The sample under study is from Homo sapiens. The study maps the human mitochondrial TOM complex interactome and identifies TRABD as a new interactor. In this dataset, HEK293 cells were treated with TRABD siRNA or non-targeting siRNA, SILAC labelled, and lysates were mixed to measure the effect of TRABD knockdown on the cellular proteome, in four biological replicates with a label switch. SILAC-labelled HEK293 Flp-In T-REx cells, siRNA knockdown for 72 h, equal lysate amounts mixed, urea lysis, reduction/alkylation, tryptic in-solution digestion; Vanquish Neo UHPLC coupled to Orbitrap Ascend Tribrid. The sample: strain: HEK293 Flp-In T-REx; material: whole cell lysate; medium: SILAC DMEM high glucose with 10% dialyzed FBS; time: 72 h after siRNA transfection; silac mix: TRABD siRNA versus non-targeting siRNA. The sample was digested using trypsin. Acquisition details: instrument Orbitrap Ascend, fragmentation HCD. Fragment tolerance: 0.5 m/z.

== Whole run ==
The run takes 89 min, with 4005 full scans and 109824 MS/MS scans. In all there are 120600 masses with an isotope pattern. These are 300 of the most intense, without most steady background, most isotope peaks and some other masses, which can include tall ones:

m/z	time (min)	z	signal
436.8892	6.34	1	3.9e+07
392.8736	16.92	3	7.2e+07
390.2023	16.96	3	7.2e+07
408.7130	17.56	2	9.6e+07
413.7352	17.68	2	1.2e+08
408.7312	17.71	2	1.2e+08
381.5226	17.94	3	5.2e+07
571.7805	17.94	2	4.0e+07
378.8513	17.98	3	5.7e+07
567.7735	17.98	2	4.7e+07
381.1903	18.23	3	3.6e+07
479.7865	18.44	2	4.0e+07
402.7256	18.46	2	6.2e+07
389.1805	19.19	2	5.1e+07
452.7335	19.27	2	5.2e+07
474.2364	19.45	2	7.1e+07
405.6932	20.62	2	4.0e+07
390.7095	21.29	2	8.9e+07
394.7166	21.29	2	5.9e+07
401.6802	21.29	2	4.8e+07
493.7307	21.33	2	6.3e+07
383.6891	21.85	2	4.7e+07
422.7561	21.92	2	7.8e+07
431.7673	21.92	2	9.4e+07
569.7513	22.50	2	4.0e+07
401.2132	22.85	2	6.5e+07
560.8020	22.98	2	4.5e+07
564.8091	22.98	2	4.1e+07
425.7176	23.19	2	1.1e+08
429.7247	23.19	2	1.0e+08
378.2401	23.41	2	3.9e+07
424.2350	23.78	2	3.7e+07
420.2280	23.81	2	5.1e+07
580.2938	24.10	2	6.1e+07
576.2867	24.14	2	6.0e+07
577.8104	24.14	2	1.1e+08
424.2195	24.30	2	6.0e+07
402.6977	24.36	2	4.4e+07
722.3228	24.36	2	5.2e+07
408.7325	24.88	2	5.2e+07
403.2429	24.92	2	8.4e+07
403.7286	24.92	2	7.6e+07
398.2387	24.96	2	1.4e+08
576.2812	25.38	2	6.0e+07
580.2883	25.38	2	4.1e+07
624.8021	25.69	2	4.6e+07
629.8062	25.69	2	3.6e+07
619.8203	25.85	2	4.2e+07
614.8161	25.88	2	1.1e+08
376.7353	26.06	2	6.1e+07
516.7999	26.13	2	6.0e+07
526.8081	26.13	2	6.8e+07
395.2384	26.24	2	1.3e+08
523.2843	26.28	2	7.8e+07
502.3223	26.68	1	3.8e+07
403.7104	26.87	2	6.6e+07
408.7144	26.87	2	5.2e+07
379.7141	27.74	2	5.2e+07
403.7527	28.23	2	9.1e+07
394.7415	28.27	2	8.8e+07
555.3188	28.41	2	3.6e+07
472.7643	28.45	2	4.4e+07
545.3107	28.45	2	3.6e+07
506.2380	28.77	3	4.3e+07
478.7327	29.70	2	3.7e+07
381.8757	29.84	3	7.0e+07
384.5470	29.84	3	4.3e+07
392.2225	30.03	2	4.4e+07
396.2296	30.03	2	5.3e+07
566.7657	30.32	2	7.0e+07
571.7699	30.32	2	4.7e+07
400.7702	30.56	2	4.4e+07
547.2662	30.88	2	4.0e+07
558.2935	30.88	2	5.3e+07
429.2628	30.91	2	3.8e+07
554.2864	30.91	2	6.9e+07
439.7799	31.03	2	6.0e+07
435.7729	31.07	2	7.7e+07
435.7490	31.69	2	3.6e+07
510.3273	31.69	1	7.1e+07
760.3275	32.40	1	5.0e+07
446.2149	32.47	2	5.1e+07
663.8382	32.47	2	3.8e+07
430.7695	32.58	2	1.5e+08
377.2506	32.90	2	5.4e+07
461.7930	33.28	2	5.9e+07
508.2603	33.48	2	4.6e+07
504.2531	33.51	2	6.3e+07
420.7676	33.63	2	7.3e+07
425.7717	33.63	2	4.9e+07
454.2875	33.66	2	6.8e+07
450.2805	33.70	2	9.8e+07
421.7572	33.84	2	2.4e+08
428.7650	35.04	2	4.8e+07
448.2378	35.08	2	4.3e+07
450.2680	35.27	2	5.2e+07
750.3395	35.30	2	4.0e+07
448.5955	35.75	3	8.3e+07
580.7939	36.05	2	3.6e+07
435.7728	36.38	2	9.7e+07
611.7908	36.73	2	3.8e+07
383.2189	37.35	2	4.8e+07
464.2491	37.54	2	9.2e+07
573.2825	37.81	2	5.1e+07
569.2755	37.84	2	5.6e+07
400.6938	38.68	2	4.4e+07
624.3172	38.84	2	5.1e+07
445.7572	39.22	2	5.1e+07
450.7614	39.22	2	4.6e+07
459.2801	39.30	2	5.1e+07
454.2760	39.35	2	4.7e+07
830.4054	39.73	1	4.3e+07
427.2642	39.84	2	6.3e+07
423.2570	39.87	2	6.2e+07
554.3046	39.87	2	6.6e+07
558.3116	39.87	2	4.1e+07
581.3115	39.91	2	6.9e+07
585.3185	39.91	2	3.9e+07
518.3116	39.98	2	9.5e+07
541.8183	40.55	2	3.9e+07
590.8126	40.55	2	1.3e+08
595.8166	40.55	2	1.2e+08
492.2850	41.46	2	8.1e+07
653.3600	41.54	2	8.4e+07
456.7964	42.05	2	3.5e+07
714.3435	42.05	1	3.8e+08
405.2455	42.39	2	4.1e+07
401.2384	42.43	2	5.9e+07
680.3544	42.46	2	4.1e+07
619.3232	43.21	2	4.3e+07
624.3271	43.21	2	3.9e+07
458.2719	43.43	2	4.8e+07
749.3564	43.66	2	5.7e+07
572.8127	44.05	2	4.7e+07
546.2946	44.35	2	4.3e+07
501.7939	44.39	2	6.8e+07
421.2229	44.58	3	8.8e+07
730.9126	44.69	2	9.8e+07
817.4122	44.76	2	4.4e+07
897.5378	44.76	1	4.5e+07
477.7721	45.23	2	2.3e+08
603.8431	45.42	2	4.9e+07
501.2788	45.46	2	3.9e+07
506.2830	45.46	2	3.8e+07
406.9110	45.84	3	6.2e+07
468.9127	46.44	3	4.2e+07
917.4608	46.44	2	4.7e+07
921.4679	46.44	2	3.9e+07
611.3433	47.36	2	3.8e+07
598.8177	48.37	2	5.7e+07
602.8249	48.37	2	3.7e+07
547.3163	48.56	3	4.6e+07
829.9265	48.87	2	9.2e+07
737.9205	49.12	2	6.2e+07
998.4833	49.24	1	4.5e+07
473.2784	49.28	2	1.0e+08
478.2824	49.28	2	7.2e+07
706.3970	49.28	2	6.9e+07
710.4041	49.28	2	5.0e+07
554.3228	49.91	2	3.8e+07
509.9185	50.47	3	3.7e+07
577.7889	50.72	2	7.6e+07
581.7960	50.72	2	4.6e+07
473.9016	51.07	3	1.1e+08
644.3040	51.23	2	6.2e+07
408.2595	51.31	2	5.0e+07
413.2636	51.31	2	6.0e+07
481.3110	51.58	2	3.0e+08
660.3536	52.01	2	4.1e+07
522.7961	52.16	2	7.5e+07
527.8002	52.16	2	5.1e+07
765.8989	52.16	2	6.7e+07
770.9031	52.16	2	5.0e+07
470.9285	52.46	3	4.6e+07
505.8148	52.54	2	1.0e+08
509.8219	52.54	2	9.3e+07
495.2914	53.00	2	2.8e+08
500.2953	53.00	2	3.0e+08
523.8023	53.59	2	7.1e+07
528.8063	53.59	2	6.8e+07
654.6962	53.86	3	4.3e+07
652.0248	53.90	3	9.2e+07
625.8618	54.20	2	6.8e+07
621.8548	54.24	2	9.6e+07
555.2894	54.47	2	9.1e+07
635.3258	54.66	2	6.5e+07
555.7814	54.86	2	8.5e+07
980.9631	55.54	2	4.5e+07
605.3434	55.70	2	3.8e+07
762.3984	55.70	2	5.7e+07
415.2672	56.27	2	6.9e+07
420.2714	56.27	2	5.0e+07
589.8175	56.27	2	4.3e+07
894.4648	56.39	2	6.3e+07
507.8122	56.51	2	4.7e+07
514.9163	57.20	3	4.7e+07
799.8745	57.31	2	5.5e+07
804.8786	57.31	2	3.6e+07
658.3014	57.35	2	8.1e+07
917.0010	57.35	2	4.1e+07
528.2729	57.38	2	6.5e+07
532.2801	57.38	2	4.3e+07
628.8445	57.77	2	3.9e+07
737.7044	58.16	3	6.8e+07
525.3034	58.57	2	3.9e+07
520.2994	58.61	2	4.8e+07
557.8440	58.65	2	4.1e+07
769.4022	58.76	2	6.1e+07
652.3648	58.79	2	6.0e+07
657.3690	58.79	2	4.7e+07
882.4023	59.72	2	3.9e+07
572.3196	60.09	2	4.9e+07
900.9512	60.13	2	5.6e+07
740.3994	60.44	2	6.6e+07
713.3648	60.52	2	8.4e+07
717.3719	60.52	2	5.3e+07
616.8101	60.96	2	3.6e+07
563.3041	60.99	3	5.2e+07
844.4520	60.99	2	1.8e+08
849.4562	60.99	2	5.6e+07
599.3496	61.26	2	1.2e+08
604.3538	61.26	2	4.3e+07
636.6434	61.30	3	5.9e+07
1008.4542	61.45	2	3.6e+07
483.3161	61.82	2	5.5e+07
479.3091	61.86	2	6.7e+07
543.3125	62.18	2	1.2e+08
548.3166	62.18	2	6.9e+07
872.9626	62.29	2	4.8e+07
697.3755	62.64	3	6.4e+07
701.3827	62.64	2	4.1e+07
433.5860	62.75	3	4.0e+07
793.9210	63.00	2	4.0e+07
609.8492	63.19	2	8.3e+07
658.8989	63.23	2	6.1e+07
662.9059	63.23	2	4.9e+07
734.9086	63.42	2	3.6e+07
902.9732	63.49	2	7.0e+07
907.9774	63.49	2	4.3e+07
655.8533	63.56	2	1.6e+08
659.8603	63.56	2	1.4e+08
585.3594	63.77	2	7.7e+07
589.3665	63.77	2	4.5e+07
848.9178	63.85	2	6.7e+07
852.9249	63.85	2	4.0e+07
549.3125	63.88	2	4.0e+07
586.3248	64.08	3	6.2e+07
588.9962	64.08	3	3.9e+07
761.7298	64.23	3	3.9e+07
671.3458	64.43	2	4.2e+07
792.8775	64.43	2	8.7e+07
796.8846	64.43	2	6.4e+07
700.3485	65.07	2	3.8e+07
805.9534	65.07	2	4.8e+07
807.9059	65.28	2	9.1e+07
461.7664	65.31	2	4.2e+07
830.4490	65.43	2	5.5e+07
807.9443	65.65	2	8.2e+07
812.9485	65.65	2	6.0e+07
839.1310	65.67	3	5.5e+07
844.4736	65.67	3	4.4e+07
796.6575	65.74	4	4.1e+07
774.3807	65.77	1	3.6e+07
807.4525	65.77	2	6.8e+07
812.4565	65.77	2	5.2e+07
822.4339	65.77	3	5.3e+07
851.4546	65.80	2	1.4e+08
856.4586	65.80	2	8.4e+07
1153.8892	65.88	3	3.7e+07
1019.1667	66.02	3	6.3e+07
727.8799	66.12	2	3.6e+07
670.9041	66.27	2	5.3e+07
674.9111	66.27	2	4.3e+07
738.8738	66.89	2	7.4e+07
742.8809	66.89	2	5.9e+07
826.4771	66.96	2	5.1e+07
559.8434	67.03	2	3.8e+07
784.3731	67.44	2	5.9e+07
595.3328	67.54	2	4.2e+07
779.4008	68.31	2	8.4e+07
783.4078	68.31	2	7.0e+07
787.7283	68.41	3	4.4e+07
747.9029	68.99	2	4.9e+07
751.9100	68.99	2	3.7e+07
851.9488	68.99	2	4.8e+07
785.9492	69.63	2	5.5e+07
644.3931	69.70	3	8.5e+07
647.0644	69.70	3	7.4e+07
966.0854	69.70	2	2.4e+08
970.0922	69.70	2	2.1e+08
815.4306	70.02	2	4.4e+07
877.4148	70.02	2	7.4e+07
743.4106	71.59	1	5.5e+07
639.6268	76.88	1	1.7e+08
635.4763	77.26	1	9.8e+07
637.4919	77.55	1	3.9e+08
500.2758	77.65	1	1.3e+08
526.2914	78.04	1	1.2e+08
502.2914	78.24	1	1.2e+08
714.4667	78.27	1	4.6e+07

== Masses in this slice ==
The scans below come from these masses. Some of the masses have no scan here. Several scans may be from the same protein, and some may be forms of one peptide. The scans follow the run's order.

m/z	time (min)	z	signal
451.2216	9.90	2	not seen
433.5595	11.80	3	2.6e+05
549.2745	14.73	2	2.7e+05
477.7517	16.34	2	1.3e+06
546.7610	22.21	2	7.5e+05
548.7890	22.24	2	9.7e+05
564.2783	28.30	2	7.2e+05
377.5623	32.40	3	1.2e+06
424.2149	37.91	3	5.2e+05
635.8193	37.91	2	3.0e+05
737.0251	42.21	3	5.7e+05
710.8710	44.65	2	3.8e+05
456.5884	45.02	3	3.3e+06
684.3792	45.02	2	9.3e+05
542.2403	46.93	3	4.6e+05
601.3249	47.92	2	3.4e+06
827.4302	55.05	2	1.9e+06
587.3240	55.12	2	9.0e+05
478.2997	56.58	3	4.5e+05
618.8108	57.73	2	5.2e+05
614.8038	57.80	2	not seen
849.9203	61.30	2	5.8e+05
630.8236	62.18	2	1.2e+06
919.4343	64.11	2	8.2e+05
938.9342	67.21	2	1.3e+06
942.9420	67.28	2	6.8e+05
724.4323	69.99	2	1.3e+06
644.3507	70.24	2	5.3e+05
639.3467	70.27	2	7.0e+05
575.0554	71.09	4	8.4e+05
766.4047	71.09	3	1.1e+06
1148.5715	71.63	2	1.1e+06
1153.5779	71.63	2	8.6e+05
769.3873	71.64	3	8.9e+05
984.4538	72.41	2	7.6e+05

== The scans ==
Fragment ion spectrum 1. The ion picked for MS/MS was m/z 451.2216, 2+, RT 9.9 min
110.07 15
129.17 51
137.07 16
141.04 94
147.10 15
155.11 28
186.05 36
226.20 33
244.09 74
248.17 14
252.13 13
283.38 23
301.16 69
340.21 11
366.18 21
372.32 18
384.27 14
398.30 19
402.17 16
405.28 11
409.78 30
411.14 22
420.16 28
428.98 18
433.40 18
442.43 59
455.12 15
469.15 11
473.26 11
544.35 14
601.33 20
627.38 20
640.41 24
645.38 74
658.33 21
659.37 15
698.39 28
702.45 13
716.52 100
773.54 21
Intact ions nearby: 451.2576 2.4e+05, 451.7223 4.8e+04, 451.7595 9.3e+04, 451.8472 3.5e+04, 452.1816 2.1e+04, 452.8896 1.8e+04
Peaks accounted for:
mz,ion
129.17,b1
147.10,y1
226.20,y2-H2O
244.09,y2
301.16,b3
340.21,y3-H2O
411.14,b4-H2O
442.43,p-H2O^2
473.26,y4
544.35,b5
601.33,y5
640.41,b6-H2O
658.33,b6
773.54,y7
Peptide call: [Carbamidomethyl]-ATAQDNPK
Reliability: tentative, 40%
Alternatives: AGDGQTPQK, speculative, 30%
More than one peptide fits the precursor and some of the fragments.

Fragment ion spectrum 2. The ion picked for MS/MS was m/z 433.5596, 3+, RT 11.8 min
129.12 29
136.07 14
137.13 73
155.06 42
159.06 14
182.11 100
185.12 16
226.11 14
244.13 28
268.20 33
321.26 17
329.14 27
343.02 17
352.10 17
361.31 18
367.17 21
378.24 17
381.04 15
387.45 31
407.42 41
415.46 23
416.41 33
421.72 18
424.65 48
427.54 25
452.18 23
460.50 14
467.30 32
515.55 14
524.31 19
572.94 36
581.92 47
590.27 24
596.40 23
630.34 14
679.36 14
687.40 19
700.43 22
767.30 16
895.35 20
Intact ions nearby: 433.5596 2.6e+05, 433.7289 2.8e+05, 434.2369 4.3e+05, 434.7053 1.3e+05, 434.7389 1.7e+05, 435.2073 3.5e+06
Peaks accounted for:
mz,ion
137.13,y1-H2O
155.06,y1
268.20,y2
352.10,b6^2
367.17,y6^2
378.24,y3-H2O
416.41,b7^2
424.65,y7^2
427.54,p-H2O^3
452.18,b4 or b8^2
467.30,y4
524.31,y9^2
572.94,b10^2
581.92,y10^2
596.40,y5
Peptide call: K[Label:13C(6)15N(2)]DAENHEAQLK[Label:13C(6)15N(2)]
Reliability: firm, 99%
Alternatives: none

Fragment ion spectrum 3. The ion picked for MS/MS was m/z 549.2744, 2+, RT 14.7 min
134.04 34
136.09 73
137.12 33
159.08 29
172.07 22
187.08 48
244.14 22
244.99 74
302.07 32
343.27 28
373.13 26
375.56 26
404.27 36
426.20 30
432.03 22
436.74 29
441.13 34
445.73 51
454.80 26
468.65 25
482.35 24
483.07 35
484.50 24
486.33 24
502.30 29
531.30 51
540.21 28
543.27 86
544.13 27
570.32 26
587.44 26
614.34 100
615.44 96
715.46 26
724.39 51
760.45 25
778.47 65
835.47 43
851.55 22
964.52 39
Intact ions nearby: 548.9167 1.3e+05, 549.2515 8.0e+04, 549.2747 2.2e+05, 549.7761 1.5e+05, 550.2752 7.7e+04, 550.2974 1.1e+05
Peaks accounted for:
mz,ion
134.04,y1
136.09,Y immonium
483.07,y4
502.30,b4
540.21,p-H2O^2
760.45,b6-H2O
778.47,b6
835.47,b7
964.52,b8
Peptide call: K[Label:13C(6)15N(2)]K[Label:13C(6)15N(2)]NDIYGED
Reliability: firm, 99%
Alternatives: none

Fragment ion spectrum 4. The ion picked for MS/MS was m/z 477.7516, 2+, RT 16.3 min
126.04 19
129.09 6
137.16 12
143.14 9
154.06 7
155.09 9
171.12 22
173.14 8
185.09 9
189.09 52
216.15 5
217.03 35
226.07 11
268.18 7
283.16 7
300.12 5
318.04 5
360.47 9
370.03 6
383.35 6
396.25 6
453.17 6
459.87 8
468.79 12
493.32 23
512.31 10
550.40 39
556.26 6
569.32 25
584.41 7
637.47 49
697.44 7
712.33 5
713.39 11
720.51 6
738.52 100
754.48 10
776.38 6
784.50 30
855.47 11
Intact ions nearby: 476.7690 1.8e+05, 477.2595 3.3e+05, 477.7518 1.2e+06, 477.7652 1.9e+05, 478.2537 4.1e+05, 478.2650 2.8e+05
Peaks accounted for:
mz,ion
137.16,y1-H2O
155.09,y1
189.09,a2
217.03,b2
268.18,y2
300.12,b3-H2O
318.04,b3
370.03,y7^2
396.25,y3
468.79,p-H2O^2
493.32,y4
550.40,y5
637.47,y6
720.51,y7-H2O
738.52,y7
Peptide call: SETSGPQIK[Label:13C(6)15N(2)]
Reliability: firm, 99%
Alternatives: none

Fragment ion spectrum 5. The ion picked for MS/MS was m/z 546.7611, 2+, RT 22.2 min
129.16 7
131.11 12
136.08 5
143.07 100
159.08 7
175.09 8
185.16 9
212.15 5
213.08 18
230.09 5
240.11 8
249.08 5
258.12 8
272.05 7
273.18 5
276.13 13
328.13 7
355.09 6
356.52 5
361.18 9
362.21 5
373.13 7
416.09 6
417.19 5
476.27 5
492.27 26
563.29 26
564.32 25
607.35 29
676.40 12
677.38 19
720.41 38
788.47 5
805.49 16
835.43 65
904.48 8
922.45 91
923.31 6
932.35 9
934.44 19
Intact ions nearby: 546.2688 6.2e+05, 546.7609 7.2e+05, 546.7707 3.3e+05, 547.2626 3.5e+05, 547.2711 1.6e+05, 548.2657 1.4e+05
Peaks accounted for:
mz,ion
143.07,a1
175.09,y1
230.09,a2
240.11,b2-H2O
258.12,b2
276.13,y2
355.09,b3-H2O
361.18,y6^2
373.13,b3
492.27,y4
607.35,y5
720.41,y6
835.43,y7
904.48,y8-H2O
922.45,y8
923.31,y8 13C
Peptide call: [Carbamidomethyl]-LSDLDSETR
Reliability: good, 85%
Alternatives: none

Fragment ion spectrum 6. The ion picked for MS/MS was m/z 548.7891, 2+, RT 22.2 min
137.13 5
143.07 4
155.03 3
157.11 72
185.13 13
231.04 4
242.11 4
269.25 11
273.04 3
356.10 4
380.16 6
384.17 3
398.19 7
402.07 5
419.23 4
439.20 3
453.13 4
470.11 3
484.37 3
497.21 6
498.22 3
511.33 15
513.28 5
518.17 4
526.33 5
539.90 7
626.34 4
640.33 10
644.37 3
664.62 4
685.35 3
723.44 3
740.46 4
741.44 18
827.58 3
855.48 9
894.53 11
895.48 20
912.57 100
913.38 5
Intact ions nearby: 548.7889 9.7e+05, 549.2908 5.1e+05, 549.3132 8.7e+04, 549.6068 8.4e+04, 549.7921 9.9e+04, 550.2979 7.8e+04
Peaks accounted for:
mz,ion
137.13,y1-H2O
155.03,y1
157.11,a2
185.13,b2
242.11,b3
269.25,y2
356.10,b4
380.16,y3-H2O
398.19,y3
439.20,b5-H2O
511.33,y4
513.28,y9^2
539.90,p-H2O^2
640.33,y5
723.44,y6-H2O
741.44,y6
855.48,y7
894.53,y8-H2O
895.48,y8-NH3
912.57,y8
913.38,y8 13C
Peptide call: AIGNTELENK[Label:13C(6)15N(2)]
Reliability: firm, 99%
Alternatives: none

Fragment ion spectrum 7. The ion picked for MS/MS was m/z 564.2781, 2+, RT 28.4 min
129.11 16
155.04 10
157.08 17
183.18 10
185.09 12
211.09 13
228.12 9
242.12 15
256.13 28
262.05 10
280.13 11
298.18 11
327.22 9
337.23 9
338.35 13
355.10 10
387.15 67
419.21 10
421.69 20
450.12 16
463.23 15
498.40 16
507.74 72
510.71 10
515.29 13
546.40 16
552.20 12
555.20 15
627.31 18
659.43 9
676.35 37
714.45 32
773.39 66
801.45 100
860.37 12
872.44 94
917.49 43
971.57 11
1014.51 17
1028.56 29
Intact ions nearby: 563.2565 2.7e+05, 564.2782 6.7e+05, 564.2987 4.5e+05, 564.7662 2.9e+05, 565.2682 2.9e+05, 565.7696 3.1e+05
Peaks accounted for:
mz,ion
157.08,y1-H2O
183.18,a2
211.09,b2
327.22,a4
337.23,b4-H2O
355.10,b4
387.15,y7^2
450.12,y4
507.74,y10^2
555.20,p-H2O^2
676.35,y6
773.39,y7
860.37,y8
917.49,y9
1014.51,y10
Peptide call: IPGSPPESMGR
Reliability: firm, 99%
Alternatives: none

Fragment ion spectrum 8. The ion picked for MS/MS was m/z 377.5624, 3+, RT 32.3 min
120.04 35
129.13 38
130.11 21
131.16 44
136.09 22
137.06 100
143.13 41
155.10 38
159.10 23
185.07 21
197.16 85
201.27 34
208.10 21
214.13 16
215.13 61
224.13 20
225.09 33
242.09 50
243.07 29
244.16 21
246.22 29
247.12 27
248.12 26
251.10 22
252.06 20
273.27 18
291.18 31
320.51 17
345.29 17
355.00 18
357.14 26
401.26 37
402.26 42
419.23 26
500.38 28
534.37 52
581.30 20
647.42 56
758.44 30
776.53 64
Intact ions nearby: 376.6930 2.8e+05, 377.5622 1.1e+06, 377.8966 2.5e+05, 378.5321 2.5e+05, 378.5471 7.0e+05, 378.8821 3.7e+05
Peaks accounted for:
mz,ion
137.06,y1-H2O
155.10,y1
214.13,a2
224.13,b2-H2O
225.09,b2-NH3
242.09,b2
273.27,y2-H2O
291.18,y2
357.14,b6^2
401.26,y3-H2O
419.23,y3
500.38,y8-H2O^2
534.37,y4
647.42,y5
776.53,y6
Peptide call: LQLEIDQK[Label:13C(6)15N(2)]K[Label:13C(6)15N(2)]
Reliability: firm, 99%
Alternatives: none

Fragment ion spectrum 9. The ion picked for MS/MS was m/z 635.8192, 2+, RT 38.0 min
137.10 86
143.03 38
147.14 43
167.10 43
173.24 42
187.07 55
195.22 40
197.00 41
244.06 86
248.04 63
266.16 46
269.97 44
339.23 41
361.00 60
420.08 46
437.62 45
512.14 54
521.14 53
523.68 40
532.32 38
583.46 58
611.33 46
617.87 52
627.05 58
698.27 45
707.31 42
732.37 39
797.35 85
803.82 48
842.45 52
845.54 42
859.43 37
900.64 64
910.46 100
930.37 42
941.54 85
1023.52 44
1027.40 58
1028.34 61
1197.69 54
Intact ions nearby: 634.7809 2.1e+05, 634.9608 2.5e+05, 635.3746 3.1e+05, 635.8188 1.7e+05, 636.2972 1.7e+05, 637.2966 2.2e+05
Peaks accounted for:
mz,ion
137.10,y1-H2O
248.04,b2
361.00,b3
532.32,y4
611.33,b5
627.05,p-H2O^2
797.35,y6
910.46,y7
1023.52,y8
Peptide call: SC[Carbamidomethyl]LLHQFTEK[Label:13C(6)15N(2)]
Reliability: firm, 99%
Alternatives: none

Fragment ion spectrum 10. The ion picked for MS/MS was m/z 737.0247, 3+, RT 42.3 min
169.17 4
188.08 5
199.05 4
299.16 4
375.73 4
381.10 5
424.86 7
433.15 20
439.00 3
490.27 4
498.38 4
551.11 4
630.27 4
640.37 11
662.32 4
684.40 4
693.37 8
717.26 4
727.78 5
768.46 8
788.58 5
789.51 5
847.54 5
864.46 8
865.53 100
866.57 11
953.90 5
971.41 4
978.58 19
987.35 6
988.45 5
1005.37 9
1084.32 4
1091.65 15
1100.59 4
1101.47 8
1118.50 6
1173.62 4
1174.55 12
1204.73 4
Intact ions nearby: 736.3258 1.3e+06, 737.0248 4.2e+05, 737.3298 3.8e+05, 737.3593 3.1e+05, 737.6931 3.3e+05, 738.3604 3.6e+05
Peaks accounted for:
mz,ion
188.08,a2
199.05,b2-NH3
299.16,y2
433.15,y7^2
630.27,b6
640.37,y5
717.26,b7
768.46,y6
865.53,y7
866.57,y7 13C
978.58,y8
987.35,b9-H2O
1005.37,b9
1091.65,y9
1101.47,b10-NH3
1118.50,b10
1204.73,y10
Peptide call: NTNDANSC[Carbamidomethyl]QIIIPQNQVNR[Label:13C(6)15N(4)]
Reliability: firm, 99%
Alternatives: none

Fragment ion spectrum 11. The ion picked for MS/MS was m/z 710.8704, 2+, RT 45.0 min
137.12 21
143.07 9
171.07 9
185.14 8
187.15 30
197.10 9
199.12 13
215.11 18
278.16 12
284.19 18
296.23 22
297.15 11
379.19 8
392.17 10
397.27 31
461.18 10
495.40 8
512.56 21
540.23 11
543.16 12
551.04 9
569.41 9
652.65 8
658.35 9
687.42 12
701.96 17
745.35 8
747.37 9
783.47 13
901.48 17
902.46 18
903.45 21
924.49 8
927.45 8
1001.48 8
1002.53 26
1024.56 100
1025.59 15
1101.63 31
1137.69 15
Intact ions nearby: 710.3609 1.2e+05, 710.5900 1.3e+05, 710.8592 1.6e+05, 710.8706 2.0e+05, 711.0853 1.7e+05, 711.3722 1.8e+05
Peaks accounted for:
mz,ion
185.14,y1
284.19,b2
379.19,b3-H2O
392.17,y7^2
397.27,b3
569.41,y11^2
701.96,p-H2O^2
783.47,y7
927.45,y9
1024.56,y10
1025.59,y10 13C
1137.69,y11
Peptide call: FK[Label:13C(6)15N(2)]IPGSPPESMGR[Label:13C(6)15N(4)]
Reliability: firm, 99%
Alternatives: none

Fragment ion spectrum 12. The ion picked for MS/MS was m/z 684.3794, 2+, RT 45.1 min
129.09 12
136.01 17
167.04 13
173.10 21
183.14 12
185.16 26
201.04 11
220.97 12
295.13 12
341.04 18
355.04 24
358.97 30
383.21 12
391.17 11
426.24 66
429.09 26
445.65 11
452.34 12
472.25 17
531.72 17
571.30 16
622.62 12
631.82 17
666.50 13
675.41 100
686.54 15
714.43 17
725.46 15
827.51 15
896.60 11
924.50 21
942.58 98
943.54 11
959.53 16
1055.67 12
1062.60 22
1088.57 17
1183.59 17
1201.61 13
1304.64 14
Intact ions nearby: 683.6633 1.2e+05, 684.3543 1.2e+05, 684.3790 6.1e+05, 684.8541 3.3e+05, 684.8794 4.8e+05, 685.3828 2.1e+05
Peaks accounted for:
mz,ion
136.01,Y immonium
167.04,y1-H2O
185.16,y1
295.13,y2-H2O
391.17,b3-H2O
426.24,y3
452.34,a4
675.41,p-H2O^2
714.43,b6
827.51,b7
924.50,b8-H2O
942.58,b8
943.54,b8 13C
959.53,y8
1055.67,b9
1088.57,y9
1183.59,b10
1201.61,y10
Peptide call: R[Label:13C(6)15N(4)]LEAAYLDLQR[Label:13C(6)15N(4)]
Reliability: firm, 99%
Alternatives: none

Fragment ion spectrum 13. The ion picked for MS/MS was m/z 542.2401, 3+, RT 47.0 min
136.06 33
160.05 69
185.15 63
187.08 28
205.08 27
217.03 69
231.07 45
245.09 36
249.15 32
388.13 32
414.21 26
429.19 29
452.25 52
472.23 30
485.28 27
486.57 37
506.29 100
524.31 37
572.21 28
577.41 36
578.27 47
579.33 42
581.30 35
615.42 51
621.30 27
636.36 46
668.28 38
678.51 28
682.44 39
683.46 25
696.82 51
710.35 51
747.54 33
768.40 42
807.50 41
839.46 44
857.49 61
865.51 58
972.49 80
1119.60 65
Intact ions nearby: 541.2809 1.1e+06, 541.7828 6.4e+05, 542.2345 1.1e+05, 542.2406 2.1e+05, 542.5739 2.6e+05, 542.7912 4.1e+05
Peaks accounted for:
mz,ion
185.15,y1
205.08,a2
429.19,y6^2
452.25,y3
506.29,b5
578.27,b10-H2O^2
581.30,y4
668.28,y10^2
696.82,y11^2
710.35,y5
747.54,y12^2
768.40,b7
857.49,y6
972.49,y7
1119.60,y8
Peptide call: MTGSEFDFEEMK[Label:13C(6)15N(2)]R[Label:13C(6)15N(4)]
Reliability: firm, 99%
Alternatives: none

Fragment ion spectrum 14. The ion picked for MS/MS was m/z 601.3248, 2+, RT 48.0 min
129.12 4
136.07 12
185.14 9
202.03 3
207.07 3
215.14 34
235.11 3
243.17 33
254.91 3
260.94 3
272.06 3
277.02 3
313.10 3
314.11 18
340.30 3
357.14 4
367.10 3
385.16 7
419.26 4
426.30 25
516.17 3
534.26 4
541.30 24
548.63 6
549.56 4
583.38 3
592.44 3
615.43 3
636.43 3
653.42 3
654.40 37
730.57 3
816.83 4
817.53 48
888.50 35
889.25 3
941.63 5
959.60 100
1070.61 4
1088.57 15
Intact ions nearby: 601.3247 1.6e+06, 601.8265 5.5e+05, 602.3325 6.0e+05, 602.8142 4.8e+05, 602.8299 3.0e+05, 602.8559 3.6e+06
Compared with scan 12, the neutral mass is about 166.11 Da lighter. Shared peaks include that scan's y1, y3, y8 and y9.
Peaks accounted for:
mz,ion
136.07,Y immonium
185.14,y1
215.14,a2
243.17,b2
313.10,y2
314.11,b3
357.14,a4
367.10,b4-H2O
385.16,b4
426.30,y3
541.30,y4
592.44,p-H2O^2
636.43,y5-H2O
654.40,y5
817.53,y6
888.50,y7
941.63,y8-H2O
959.60,y8
1070.61,y9-H2O
1088.57,y9
Peptide call: LEAAYLDLQR[Label:13C(6)15N(4)]
Reliability: firm, 99%
Alternatives: none

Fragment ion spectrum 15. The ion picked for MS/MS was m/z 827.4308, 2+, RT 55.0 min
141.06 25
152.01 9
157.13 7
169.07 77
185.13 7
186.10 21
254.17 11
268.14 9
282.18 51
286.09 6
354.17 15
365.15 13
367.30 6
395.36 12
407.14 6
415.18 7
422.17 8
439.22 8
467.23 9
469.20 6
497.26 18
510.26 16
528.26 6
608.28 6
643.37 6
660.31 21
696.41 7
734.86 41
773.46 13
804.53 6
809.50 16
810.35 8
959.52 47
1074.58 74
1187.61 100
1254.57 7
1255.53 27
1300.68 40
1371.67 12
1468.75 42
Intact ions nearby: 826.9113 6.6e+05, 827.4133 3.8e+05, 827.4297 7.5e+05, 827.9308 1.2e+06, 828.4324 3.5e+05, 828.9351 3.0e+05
Peaks accounted for:
mz,ion
169.07,b2-NH3
186.10,b2
254.17,y2
354.17,b4
365.15,y3-H2O
439.22,a5
467.23,b5
497.26,y4
643.37,y5-NH3
660.31,y5
734.86,y13^2
773.46,y6
959.52,y8
1074.58,y9
1187.61,y10
1254.57,b12-NH3
1300.68,y11
1371.67,y12
1468.75,y13
Peptide call: GQPAIIDGELYNEVK[Label:13C(6)15N(2)]
Reliability: firm, 99%
Alternatives: none

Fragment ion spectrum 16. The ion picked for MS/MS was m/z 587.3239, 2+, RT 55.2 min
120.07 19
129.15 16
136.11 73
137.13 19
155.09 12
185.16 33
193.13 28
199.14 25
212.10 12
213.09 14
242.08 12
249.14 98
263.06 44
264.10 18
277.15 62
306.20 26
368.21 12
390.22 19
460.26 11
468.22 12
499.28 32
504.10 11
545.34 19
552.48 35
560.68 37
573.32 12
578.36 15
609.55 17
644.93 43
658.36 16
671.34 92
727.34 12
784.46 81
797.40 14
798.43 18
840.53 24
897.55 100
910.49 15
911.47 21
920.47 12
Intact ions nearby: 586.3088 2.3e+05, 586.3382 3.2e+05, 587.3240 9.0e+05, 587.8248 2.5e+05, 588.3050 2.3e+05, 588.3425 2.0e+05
Peaks accounted for:
mz,ion
155.09,y1
212.10,y2
249.14,a2
277.15,b2
368.21,y4
390.22,b3
499.28,y5
578.36,p-H2O^2
671.34,y7
784.46,y8
897.55,y9
Peptide call: YIIIGDMGVGK[Label:13C(6)15N(2)]
Reliability: firm, 99%
Alternatives: none

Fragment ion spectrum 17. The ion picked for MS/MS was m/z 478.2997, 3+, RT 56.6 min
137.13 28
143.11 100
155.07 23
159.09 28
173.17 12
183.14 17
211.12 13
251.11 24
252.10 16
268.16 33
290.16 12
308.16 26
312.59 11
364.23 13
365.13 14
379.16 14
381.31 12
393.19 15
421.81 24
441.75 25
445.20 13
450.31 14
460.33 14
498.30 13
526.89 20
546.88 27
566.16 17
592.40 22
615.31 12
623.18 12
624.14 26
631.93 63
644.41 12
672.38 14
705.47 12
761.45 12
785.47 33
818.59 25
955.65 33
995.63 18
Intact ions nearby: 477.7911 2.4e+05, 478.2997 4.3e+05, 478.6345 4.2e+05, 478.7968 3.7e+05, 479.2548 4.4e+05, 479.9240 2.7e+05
Peaks accounted for:
mz,ion
137.13,y1-H2O
143.11,a2
155.07,y1
268.16,y2
308.16,b6^2
365.13,b8^2 or y10^3
381.31,y3
421.81,b9^2 or y12^3
450.31,a5
460.33,b5-H2O or y4-H2O
526.89,b11^2
546.88,y10^2
615.31,b6
631.93,y12^2
672.38,b7
761.45,y7
818.59,y8
955.65,y9
Peptide call: GIGIHHGGLLPILK[Label:13C(6)15N(2)]
Reliability: firm, 99%
Alternatives: none

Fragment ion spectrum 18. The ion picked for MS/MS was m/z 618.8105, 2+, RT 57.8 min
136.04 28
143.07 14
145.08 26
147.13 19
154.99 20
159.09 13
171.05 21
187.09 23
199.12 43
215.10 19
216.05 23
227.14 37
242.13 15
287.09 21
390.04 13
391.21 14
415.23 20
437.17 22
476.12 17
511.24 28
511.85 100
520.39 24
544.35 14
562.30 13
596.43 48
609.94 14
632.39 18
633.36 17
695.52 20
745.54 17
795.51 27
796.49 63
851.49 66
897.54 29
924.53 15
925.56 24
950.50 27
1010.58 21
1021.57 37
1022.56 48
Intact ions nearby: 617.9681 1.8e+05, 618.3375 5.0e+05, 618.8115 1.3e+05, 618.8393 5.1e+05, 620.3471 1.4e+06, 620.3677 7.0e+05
Peaks accounted for:
mz,ion
145.08,b2
154.99,y1
216.05,b3
287.09,b4
415.23,y3
511.24,y8^2
544.35,y4-H2O
562.30,y4
609.94,p-H2O^2
851.49,y6
950.50,y7
1021.57,y8
Peptide call: SGAAVC[Carbamidomethyl]EFFLK[Label:13C(6)15N(2)]
Reliability: firm, 99%
Alternatives: none

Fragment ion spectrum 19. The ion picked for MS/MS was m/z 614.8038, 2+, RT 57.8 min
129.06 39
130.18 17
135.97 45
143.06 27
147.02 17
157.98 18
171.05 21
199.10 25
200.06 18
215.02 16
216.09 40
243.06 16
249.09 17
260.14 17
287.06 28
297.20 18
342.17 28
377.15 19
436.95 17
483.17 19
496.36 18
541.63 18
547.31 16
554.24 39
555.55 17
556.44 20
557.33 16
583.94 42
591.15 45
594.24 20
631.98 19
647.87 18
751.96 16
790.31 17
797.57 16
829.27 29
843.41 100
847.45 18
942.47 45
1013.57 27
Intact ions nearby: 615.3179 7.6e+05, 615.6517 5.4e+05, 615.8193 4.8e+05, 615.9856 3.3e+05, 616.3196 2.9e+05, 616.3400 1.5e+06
Compared with scan 18, this peptide measures about 8.01 Da lighter. Recurring here: that scan's b3 and b4. Shifted by that mass: that scan's y1 to 147.02, y4 to 554.24, y6 to 843.41, y7 to 942.47, y8 to 1013.57.
Peaks accounted for:
mz,ion
129.06,y1-H2O
147.02,y1
199.10,b3-NH3
216.09,b3
260.14,y2
287.06,b4
342.17,y5^2
554.24,y4
843.41,y6
942.47,y7
1013.57,y8
Peptide call: SGAAVC[Carbamidomethyl]EFFLK
Reliability: firm, 99%
Alternatives: none

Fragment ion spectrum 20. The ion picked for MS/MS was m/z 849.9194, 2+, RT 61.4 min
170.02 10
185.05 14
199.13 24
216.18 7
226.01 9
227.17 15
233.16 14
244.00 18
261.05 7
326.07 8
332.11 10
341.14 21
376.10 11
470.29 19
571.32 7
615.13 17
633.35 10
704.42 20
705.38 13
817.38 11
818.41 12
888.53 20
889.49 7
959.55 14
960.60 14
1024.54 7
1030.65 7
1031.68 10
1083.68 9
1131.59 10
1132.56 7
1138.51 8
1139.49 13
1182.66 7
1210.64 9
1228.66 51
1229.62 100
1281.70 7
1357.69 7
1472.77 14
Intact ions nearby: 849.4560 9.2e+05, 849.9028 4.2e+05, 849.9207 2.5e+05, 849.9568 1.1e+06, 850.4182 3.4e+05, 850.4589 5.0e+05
Peaks accounted for:
mz,ion
185.05,y1
332.11,y2
1139.49,a10
Peptide call: VITFANQDDYISFR[Label:13C(6)15N(4)]
Reliability: speculative, 35%
Alternatives: none

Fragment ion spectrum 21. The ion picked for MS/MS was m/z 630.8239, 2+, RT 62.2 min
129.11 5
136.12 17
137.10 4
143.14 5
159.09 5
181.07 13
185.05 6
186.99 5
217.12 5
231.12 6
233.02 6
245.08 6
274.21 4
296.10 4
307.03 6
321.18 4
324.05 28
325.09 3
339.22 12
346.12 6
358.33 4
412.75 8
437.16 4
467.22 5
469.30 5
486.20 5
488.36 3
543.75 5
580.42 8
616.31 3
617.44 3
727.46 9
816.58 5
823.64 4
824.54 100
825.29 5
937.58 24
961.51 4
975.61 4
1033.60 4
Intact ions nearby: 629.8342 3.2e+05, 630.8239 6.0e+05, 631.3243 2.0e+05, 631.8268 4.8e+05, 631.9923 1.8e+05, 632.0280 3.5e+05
Peaks accounted for:
mz,ion
185.05,y1
296.10,a2
321.18,y3-H2O
324.05,b2
339.22,y3
412.75,y7^2
437.16,b3
467.22,y4
469.30,y8^2
580.42,y5
727.46,y6
824.54,y7
937.58,y8
Peptide call: YC[Carbamidomethyl]LPFLQPGR[Label:13C(6)15N(4)]
Reliability: firm, 99%
Alternatives: none

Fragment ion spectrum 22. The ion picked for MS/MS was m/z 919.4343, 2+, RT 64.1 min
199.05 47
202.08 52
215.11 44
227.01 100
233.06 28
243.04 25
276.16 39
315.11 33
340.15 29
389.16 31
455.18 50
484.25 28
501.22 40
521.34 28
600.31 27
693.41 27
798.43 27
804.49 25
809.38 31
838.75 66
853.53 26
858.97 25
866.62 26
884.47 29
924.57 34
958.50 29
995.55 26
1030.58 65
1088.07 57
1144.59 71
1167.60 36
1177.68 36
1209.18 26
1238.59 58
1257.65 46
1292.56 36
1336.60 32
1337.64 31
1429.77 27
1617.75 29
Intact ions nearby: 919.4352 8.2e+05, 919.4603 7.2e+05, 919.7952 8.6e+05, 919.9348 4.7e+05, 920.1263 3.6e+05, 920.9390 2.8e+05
Peaks accounted for:
mz,ion
202.08,b2
315.11,b3
484.25,b4-NH3
501.22,b4
600.31,b5
693.41,y5
853.53,y6
924.57,y7
995.55,y8
1167.60,y10
1238.59,y11
1292.56,b12
1337.64,y12
Peptide call: SNIWVAGDAAC[Carbamidomethyl]FYDIK[Label:13C(6)15N(2)]
Reliability: firm, 99%
Alternatives: none

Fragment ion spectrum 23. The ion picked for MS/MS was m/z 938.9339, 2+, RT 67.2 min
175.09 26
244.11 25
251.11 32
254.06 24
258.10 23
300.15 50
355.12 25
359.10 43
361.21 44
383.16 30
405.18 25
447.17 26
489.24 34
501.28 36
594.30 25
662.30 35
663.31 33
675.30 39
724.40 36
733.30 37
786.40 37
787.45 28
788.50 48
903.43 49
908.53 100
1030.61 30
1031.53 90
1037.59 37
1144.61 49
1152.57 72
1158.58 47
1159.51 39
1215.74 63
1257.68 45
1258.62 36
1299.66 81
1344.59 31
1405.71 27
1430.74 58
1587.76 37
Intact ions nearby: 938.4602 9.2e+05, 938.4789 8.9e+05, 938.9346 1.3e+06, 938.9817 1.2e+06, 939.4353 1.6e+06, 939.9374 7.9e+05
Peaks accounted for:
mz,ion
300.15,b3
361.21,y3
447.17,b4
724.40,y6
903.43,y15^2
908.53,y8
1037.59,y9
1152.57,y10
1299.66,y11
1430.74,y12
Peptide call: ADIFMFDEPSSYLDVK
Reliability: firm, 99%
Alternatives: none

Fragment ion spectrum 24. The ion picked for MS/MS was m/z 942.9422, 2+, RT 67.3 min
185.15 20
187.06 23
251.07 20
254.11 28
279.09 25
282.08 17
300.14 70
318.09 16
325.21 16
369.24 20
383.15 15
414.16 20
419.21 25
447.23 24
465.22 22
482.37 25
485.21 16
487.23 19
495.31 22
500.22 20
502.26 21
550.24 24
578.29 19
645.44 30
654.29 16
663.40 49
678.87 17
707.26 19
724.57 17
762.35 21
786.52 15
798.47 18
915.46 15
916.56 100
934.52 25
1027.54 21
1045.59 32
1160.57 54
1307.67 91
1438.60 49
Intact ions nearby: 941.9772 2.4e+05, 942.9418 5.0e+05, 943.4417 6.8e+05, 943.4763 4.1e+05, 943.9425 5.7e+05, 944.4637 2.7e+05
Relative to scan 23, this peptide measures about 8.02 Da heavier. Recurring here: scan 23's b3 and b4. Moved by the same mass: that scan's y3 to 369.24, y8 to 916.56, y9 to 1045.59, y10 to 1160.57, y11 to 1307.67.
Peaks accounted for:
mz,ion
187.06,b2
254.11,y2
282.08,b3-H2O
300.14,b3
369.24,y3
419.21,a4
447.23,b4
465.22,y4-NH3
482.37,y4
550.24,a5
578.29,b5
645.44,y5
654.29,y11^2
707.26,b6-H2O
916.56,y8
1027.54,y9-H2O
1045.59,y9
1160.57,y10
1307.67,y11
1438.60,y12
Peptide call: ADIFMFDEPSSYLDVK[Label:13C(6)15N(2)]
Reliability: firm, 99%
Alternatives: none

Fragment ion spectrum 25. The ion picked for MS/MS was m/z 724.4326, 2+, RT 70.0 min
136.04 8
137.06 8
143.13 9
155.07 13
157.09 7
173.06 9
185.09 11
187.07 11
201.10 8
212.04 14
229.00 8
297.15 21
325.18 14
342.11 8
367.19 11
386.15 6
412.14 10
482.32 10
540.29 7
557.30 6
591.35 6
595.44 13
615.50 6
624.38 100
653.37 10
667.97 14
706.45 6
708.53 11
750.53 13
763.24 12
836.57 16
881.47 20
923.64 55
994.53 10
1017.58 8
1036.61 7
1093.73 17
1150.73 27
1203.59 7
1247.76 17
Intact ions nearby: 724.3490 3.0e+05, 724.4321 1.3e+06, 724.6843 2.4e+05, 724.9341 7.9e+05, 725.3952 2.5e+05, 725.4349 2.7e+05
Peaks accounted for:
mz,ion
155.07,y1
173.06,a2
201.10,b2
367.19,y3
412.14,b5
482.32,y4
595.44,y5
615.50,y12-H2O^2
624.38,y12^2
667.97,y13^2
708.53,y6
836.57,y7
923.64,y8
1036.61,y9
1093.73,y10
1150.73,y11
1247.76,y12
Peptide call: ISPGGISQILDLVK[Label:13C(6)15N(2)]
Reliability: firm, 99%
Alternatives: none

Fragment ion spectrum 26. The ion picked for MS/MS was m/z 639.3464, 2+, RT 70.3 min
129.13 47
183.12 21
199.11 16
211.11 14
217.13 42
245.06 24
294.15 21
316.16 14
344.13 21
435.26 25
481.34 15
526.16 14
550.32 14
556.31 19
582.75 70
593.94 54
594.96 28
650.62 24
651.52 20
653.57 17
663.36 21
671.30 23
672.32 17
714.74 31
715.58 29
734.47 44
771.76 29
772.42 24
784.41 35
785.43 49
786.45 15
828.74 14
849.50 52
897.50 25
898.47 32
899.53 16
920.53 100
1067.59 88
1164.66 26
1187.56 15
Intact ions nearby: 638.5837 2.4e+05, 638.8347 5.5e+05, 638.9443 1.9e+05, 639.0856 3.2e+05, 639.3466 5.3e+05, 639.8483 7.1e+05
Peaks accounted for:
mz,ion
183.12,a2
211.11,b2
435.26,y3
550.32,y4
582.75,y10^2
663.36,y5
734.47,y6
849.50,y7
920.53,y8
1067.59,y9
1164.66,y10
Peptide call: IPFADALDLFR
Reliability: firm, 99%
Alternatives: none

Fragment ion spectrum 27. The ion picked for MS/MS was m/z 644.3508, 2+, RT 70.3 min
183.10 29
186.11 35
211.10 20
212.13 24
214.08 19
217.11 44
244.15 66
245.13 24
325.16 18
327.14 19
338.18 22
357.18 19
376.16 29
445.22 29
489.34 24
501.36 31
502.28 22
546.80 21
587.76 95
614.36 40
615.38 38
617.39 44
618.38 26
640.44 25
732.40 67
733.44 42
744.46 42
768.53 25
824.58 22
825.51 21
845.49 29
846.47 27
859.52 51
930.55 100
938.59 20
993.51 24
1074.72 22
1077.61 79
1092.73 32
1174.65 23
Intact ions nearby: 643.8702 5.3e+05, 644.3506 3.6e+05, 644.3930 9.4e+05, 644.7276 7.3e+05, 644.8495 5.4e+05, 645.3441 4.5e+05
Relative to scan 26, the neutral mass is about 10.01 Da heavier. Shared peaks include scan 26's b2. Shifted by that mass: scan 26's y3 to 445.22, y6 to 744.46, y7 to 859.52, y8 to 930.55, y9 to 1077.61.
Peaks accounted for:
mz,ion
183.10,a2
211.10,b2
445.22,y3
587.76,y10^2
744.46,y6
859.52,y7
930.55,y8
938.59,b9-H2O
1077.61,y9
1174.65,y10
Peptide call: IPFADALDLFR[Label:13C(6)15N(4)]
Reliability: firm, 99%
Alternatives: none

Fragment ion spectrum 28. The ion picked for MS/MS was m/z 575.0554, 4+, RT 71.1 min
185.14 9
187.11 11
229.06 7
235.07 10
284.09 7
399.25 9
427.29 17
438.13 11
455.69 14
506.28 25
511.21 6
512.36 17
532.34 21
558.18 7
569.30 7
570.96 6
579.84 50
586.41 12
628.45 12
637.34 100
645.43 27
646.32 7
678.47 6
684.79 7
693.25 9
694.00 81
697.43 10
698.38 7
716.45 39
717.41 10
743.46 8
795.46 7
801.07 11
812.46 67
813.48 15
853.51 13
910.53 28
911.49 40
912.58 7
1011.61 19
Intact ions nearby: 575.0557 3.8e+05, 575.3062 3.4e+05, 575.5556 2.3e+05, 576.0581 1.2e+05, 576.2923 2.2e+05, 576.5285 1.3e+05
Peaks accounted for:
mz,ion
185.14,y1
284.09,b2
399.25,b3
427.29,y7^2
506.28,y9^2
512.36,b4
532.34,y4
569.30,b5
579.84,y10^2
628.45,y11-H2O^2 or y5-NH3
637.34,y11^2
645.43,y5
646.32,y5 13C
694.00,y12^2
697.43,b6
716.45,y6
717.41,y6 13C
743.46,y13^2
795.46,b7-NH3
801.07,y14^2
812.46,b7
813.48,b7 13C
853.51,y7
910.53,y8
911.49,b8
912.58,b8 13C
1011.61,y9
Peptide call: K[Label:13C(6)15N(2)]FDLGQDVIDFTGHALALYR[Label:13C(6)15N(4)]
Reliability: firm, 99%
Alternatives: none

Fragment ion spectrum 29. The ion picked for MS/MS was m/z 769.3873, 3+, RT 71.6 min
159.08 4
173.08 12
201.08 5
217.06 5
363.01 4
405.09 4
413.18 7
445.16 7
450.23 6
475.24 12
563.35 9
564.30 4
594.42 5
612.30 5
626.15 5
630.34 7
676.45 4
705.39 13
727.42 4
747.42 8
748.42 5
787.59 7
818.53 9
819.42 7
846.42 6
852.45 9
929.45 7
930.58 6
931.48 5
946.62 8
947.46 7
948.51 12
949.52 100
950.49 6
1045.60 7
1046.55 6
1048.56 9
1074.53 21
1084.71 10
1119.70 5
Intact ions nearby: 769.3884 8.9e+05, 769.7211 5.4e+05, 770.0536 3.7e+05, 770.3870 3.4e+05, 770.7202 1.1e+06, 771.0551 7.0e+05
Peaks accounted for:
mz,ion
475.24,y7^2
594.42,b10^2
612.30,b5-H2O
630.34,b5
705.39,y5
818.53,a7
846.42,b7
852.45,y6
949.52,y7
950.49,y7 13C
1048.56,y8
1074.53,b9
1119.70,y9
Peptide call: WTQTLSELDLAVPFC[Carbamidomethyl]VNFR[Label:13C(6)15N(4)]
Reliability: good, 90%
Alternatives: none

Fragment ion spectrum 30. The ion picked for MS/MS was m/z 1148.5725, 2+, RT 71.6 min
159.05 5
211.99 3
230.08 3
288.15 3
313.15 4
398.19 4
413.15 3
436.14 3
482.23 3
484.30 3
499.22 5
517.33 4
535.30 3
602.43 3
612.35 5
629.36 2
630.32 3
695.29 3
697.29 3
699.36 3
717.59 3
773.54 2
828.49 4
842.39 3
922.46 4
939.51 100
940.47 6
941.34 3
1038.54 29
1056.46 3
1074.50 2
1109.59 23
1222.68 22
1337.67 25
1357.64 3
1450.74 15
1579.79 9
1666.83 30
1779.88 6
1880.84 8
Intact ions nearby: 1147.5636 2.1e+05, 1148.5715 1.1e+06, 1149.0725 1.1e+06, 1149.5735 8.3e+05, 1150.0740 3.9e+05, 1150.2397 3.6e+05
Relative to scan 29, this peptide measures about 10.01 Da lighter. Shared peaks include scan 29's b5 and b9. Moved by the same mass: that scan's y5 to 695.29, y6 to 842.39, y7 to 939.51, y8 to 1038.54, y9 to 1109.59.
Peaks accounted for:
mz,ion
288.15,b2
398.19,b3-H2O
436.14,y3
499.22,b4-H2O
535.30,y4
602.43,a5
612.35,b5-H2O
630.32,b5
695.29,y5
699.36,b6-H2O
828.49,b7-H2O
842.39,y6
922.46,y7-NH3
939.51,y7
940.47,y7 13C
1038.54,y8
1056.46,b9-H2O
1074.50,b9
1109.59,y9
1222.68,y10
1337.67,y11
1357.64,b12
1450.74,y12
1579.79,y13
1666.83,y14
1779.88,y15
1880.84,y16
Peptide call: WTQTLSELDLAVPFC[Carbamidomethyl]VNFR
Reliability: firm, 99%
Alternatives: none

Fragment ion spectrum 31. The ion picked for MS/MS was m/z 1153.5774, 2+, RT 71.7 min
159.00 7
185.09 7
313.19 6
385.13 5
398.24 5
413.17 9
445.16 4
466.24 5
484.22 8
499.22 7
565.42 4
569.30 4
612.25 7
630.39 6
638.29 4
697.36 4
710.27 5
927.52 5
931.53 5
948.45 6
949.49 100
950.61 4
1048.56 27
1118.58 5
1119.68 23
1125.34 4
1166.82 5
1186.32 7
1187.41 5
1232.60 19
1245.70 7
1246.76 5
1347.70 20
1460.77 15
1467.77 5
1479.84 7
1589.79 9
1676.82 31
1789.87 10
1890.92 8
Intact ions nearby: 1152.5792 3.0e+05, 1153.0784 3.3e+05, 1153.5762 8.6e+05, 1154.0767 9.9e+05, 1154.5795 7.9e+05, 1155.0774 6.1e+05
Same neutral mass as scan 29, at another charge and at about the same time. Recurring here: scan 29's b5, y7, y8 and y9.
Peaks accounted for:
mz,ion
185.09,y1
398.24,b3-H2O
499.22,b4-H2O
612.25,b5-H2O
630.39,b5
949.49,y7
950.61,y7 13C
1048.56,y8
1119.68,y9
1232.60,y10
1347.70,y11
1460.77,y12
1589.79,y13
1676.82,y14
1789.87,y15
1890.92,y16
Peptide call: WTQTLSELDLAVPFC[Carbamidomethyl]VNFR[Label:13C(6)15N(4)]
Reliability: firm, 99%
Alternatives: none

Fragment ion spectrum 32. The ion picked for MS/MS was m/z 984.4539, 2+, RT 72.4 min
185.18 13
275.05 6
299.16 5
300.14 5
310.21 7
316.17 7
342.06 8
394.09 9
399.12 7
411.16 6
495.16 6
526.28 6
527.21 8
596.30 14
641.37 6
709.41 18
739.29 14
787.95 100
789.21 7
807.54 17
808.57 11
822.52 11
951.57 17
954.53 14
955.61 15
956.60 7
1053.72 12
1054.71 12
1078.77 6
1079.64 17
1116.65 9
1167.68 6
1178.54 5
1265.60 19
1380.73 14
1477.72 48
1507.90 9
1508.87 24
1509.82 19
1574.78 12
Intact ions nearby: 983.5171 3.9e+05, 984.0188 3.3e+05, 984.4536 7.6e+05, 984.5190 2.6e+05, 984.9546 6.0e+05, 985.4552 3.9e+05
Peaks accounted for:
mz,ion
185.18,y1
394.09,b3
495.16,y3
596.30,y4
709.41,y5
739.29,y11^2
787.95,y12^2
822.52,y6
951.57,y7
1079.64,y8
1265.60,y9
1380.73,y10
1477.72,y11
1574.78,y12
Peptide call: YDDPPDWQEILTYFR[Label:13C(6)15N(4)]
Reliability: firm, 99%
Alternatives: none

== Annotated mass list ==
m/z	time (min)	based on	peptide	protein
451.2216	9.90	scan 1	[Carbamidomethyl]-ATAQDNPK (only a guess)	AIFM1, if the peptide is right
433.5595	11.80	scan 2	K[Label:13C(6)15N(2)]DAENHEAQLK[Label:13C(6)15N(2)]	NUDC
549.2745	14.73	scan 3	K[Label:13C(6)15N(2)]K[Label:13C(6)15N(2)]NDIYGED	GDI2
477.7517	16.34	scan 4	SETSGPQIK[Label:13C(6)15N(2)]	NUDC
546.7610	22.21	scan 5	[Carbamidomethyl]-LSDLDSETR	NUDC
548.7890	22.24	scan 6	AIGNTELENK[Label:13C(6)15N(2)]	MTREX
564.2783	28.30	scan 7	IPGSPPESMGR	GDI2
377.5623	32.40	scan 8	LQLEIDQK[Label:13C(6)15N(2)]K[Label:13C(6)15N(2)]	NUDC
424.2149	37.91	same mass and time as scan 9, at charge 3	SC[Carbamidomethyl]LLHQFTEK[Label:13C(6)15N(2)]	RAB14
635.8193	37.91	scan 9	SC[Carbamidomethyl]LLHQFTEK[Label:13C(6)15N(2)]	RAB14
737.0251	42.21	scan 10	NTNDANSC[Carbamidomethyl]QIIIPQNQVNR[Label:13C(6)15N(4)]	GDI2 (or a close relative)
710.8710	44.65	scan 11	FK[Label:13C(6)15N(2)]IPGSPPESMGR[Label:13C(6)15N(4)]	GDI2
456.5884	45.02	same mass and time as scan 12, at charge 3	R[Label:13C(6)15N(4)]LEAAYLDLQR[Label:13C(6)15N(4)]	TBCA
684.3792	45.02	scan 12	R[Label:13C(6)15N(4)]LEAAYLDLQR[Label:13C(6)15N(4)]	TBCA
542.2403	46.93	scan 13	MTGSEFDFEEMK[Label:13C(6)15N(2)]R[Label:13C(6)15N(4)]	GDI2
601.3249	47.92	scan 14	LEAAYLDLQR[Label:13C(6)15N(4)]	TBCA
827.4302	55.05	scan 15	GQPAIIDGELYNEVK[Label:13C(6)15N(2)]	NUDC
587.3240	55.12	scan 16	YIIIGDMGVGK[Label:13C(6)15N(2)]	RAB14
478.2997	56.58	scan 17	GIGIHHGGLLPILK[Label:13C(6)15N(2)]	MTREX
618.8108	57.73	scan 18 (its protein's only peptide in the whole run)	SGAAVC[Carbamidomethyl]EFFLK[Label:13C(6)15N(2)]	CPSF4 (rests on one peptide)
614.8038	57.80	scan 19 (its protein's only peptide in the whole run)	SGAAVC[Carbamidomethyl]EFFLK	CPSF4 (rests on one peptide)
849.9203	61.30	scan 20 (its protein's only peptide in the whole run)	VITFANQDDYISFR[Label:13C(6)15N(4)] (only a guess)	IMP4, if the peptide is right (rests on one peptide)
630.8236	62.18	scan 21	YC[Carbamidomethyl]LPFLQPGR[Label:13C(6)15N(4)]	MTREX
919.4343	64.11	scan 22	SNIWVAGDAAC[Carbamidomethyl]FYDIK[Label:13C(6)15N(2)]	AIFM1
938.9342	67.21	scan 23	ADIFMFDEPSSYLDVK	ABCE1
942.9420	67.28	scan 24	ADIFMFDEPSSYLDVK[Label:13C(6)15N(2)]	ABCE1
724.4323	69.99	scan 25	ISPGGISQILDLVK[Label:13C(6)15N(2)]	PRIM2
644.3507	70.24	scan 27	IPFADALDLFR[Label:13C(6)15N(4)]	PRIM2
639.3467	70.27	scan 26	IPFADALDLFR	PRIM2
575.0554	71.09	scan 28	K[Label:13C(6)15N(2)]FDLGQDVIDFTGHALALYR[Label:13C(6)15N(4)]	GDI2 (or a close relative)
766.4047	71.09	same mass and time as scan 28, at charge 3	K[Label:13C(6)15N(2)]FDLGQDVIDFTGHALALYR[Label:13C(6)15N(4)]	GDI2 (or a close relative)
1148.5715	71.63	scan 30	WTQTLSELDLAVPFC[Carbamidomethyl]VNFR	NUDC
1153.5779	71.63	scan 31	WTQTLSELDLAVPFC[Carbamidomethyl]VNFR[Label:13C(6)15N(4)]	NUDC
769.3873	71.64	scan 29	WTQTLSELDLAVPFC[Carbamidomethyl]VNFR[Label:13C(6)15N(4)]	NUDC
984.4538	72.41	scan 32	YDDPPDWQEILTYFR[Label:13C(6)15N(4)]	ABCE1

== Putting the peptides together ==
- Scans 2, 4, 5, 8, 15, 29, 30 and 31: 6 peptides of Nuclear migration protein nudC (NUDC, Q9Y266). These scans cover residues 97-105, 115-133, 174-192, 213-227 and 276-284 of its 331 residues.
- Scans 3, 7, 10, 11, 13 and 28: 6 peptides of Rab GDP dissociation inhibitor beta (GDI2, P50395). These scans cover residues 56-68, 174-193, 310-328 and 424-445 of its 445 residues. 2 of the peptides could also come from a close relative.
- Scans 6, 17 and 21: 3 peptides of Exosome RNA helicase MTR4 (MTREX, P42285). These scans cover residues 451-464, 649-658 and 1013-1022 of its 1042 residues.
- Scans 9 and 16: 2 peptides of Ras-related protein Rab-14 (RAB14, P61106). These scans cover residues 14-34 of its 215 residues.
- Scans 12 and 14: 2 peptides of Tubulin-specific chaperone A (TBCA, O75347). These scans cover residues 70-80 of its 108 residues.
- Scans 23, 24 and 32: 2 peptides of ATP-binding cassette sub-family E member 1 (ABCE1, P61221). These scans cover residues 134-148 and 235-250 of its 599 residues.
- Scans 25, 26 and 27: 2 peptides of DNA primase large subunit (PRIM2, P49643). These scans cover residues 186-196 and 403-416 of its 509 residues.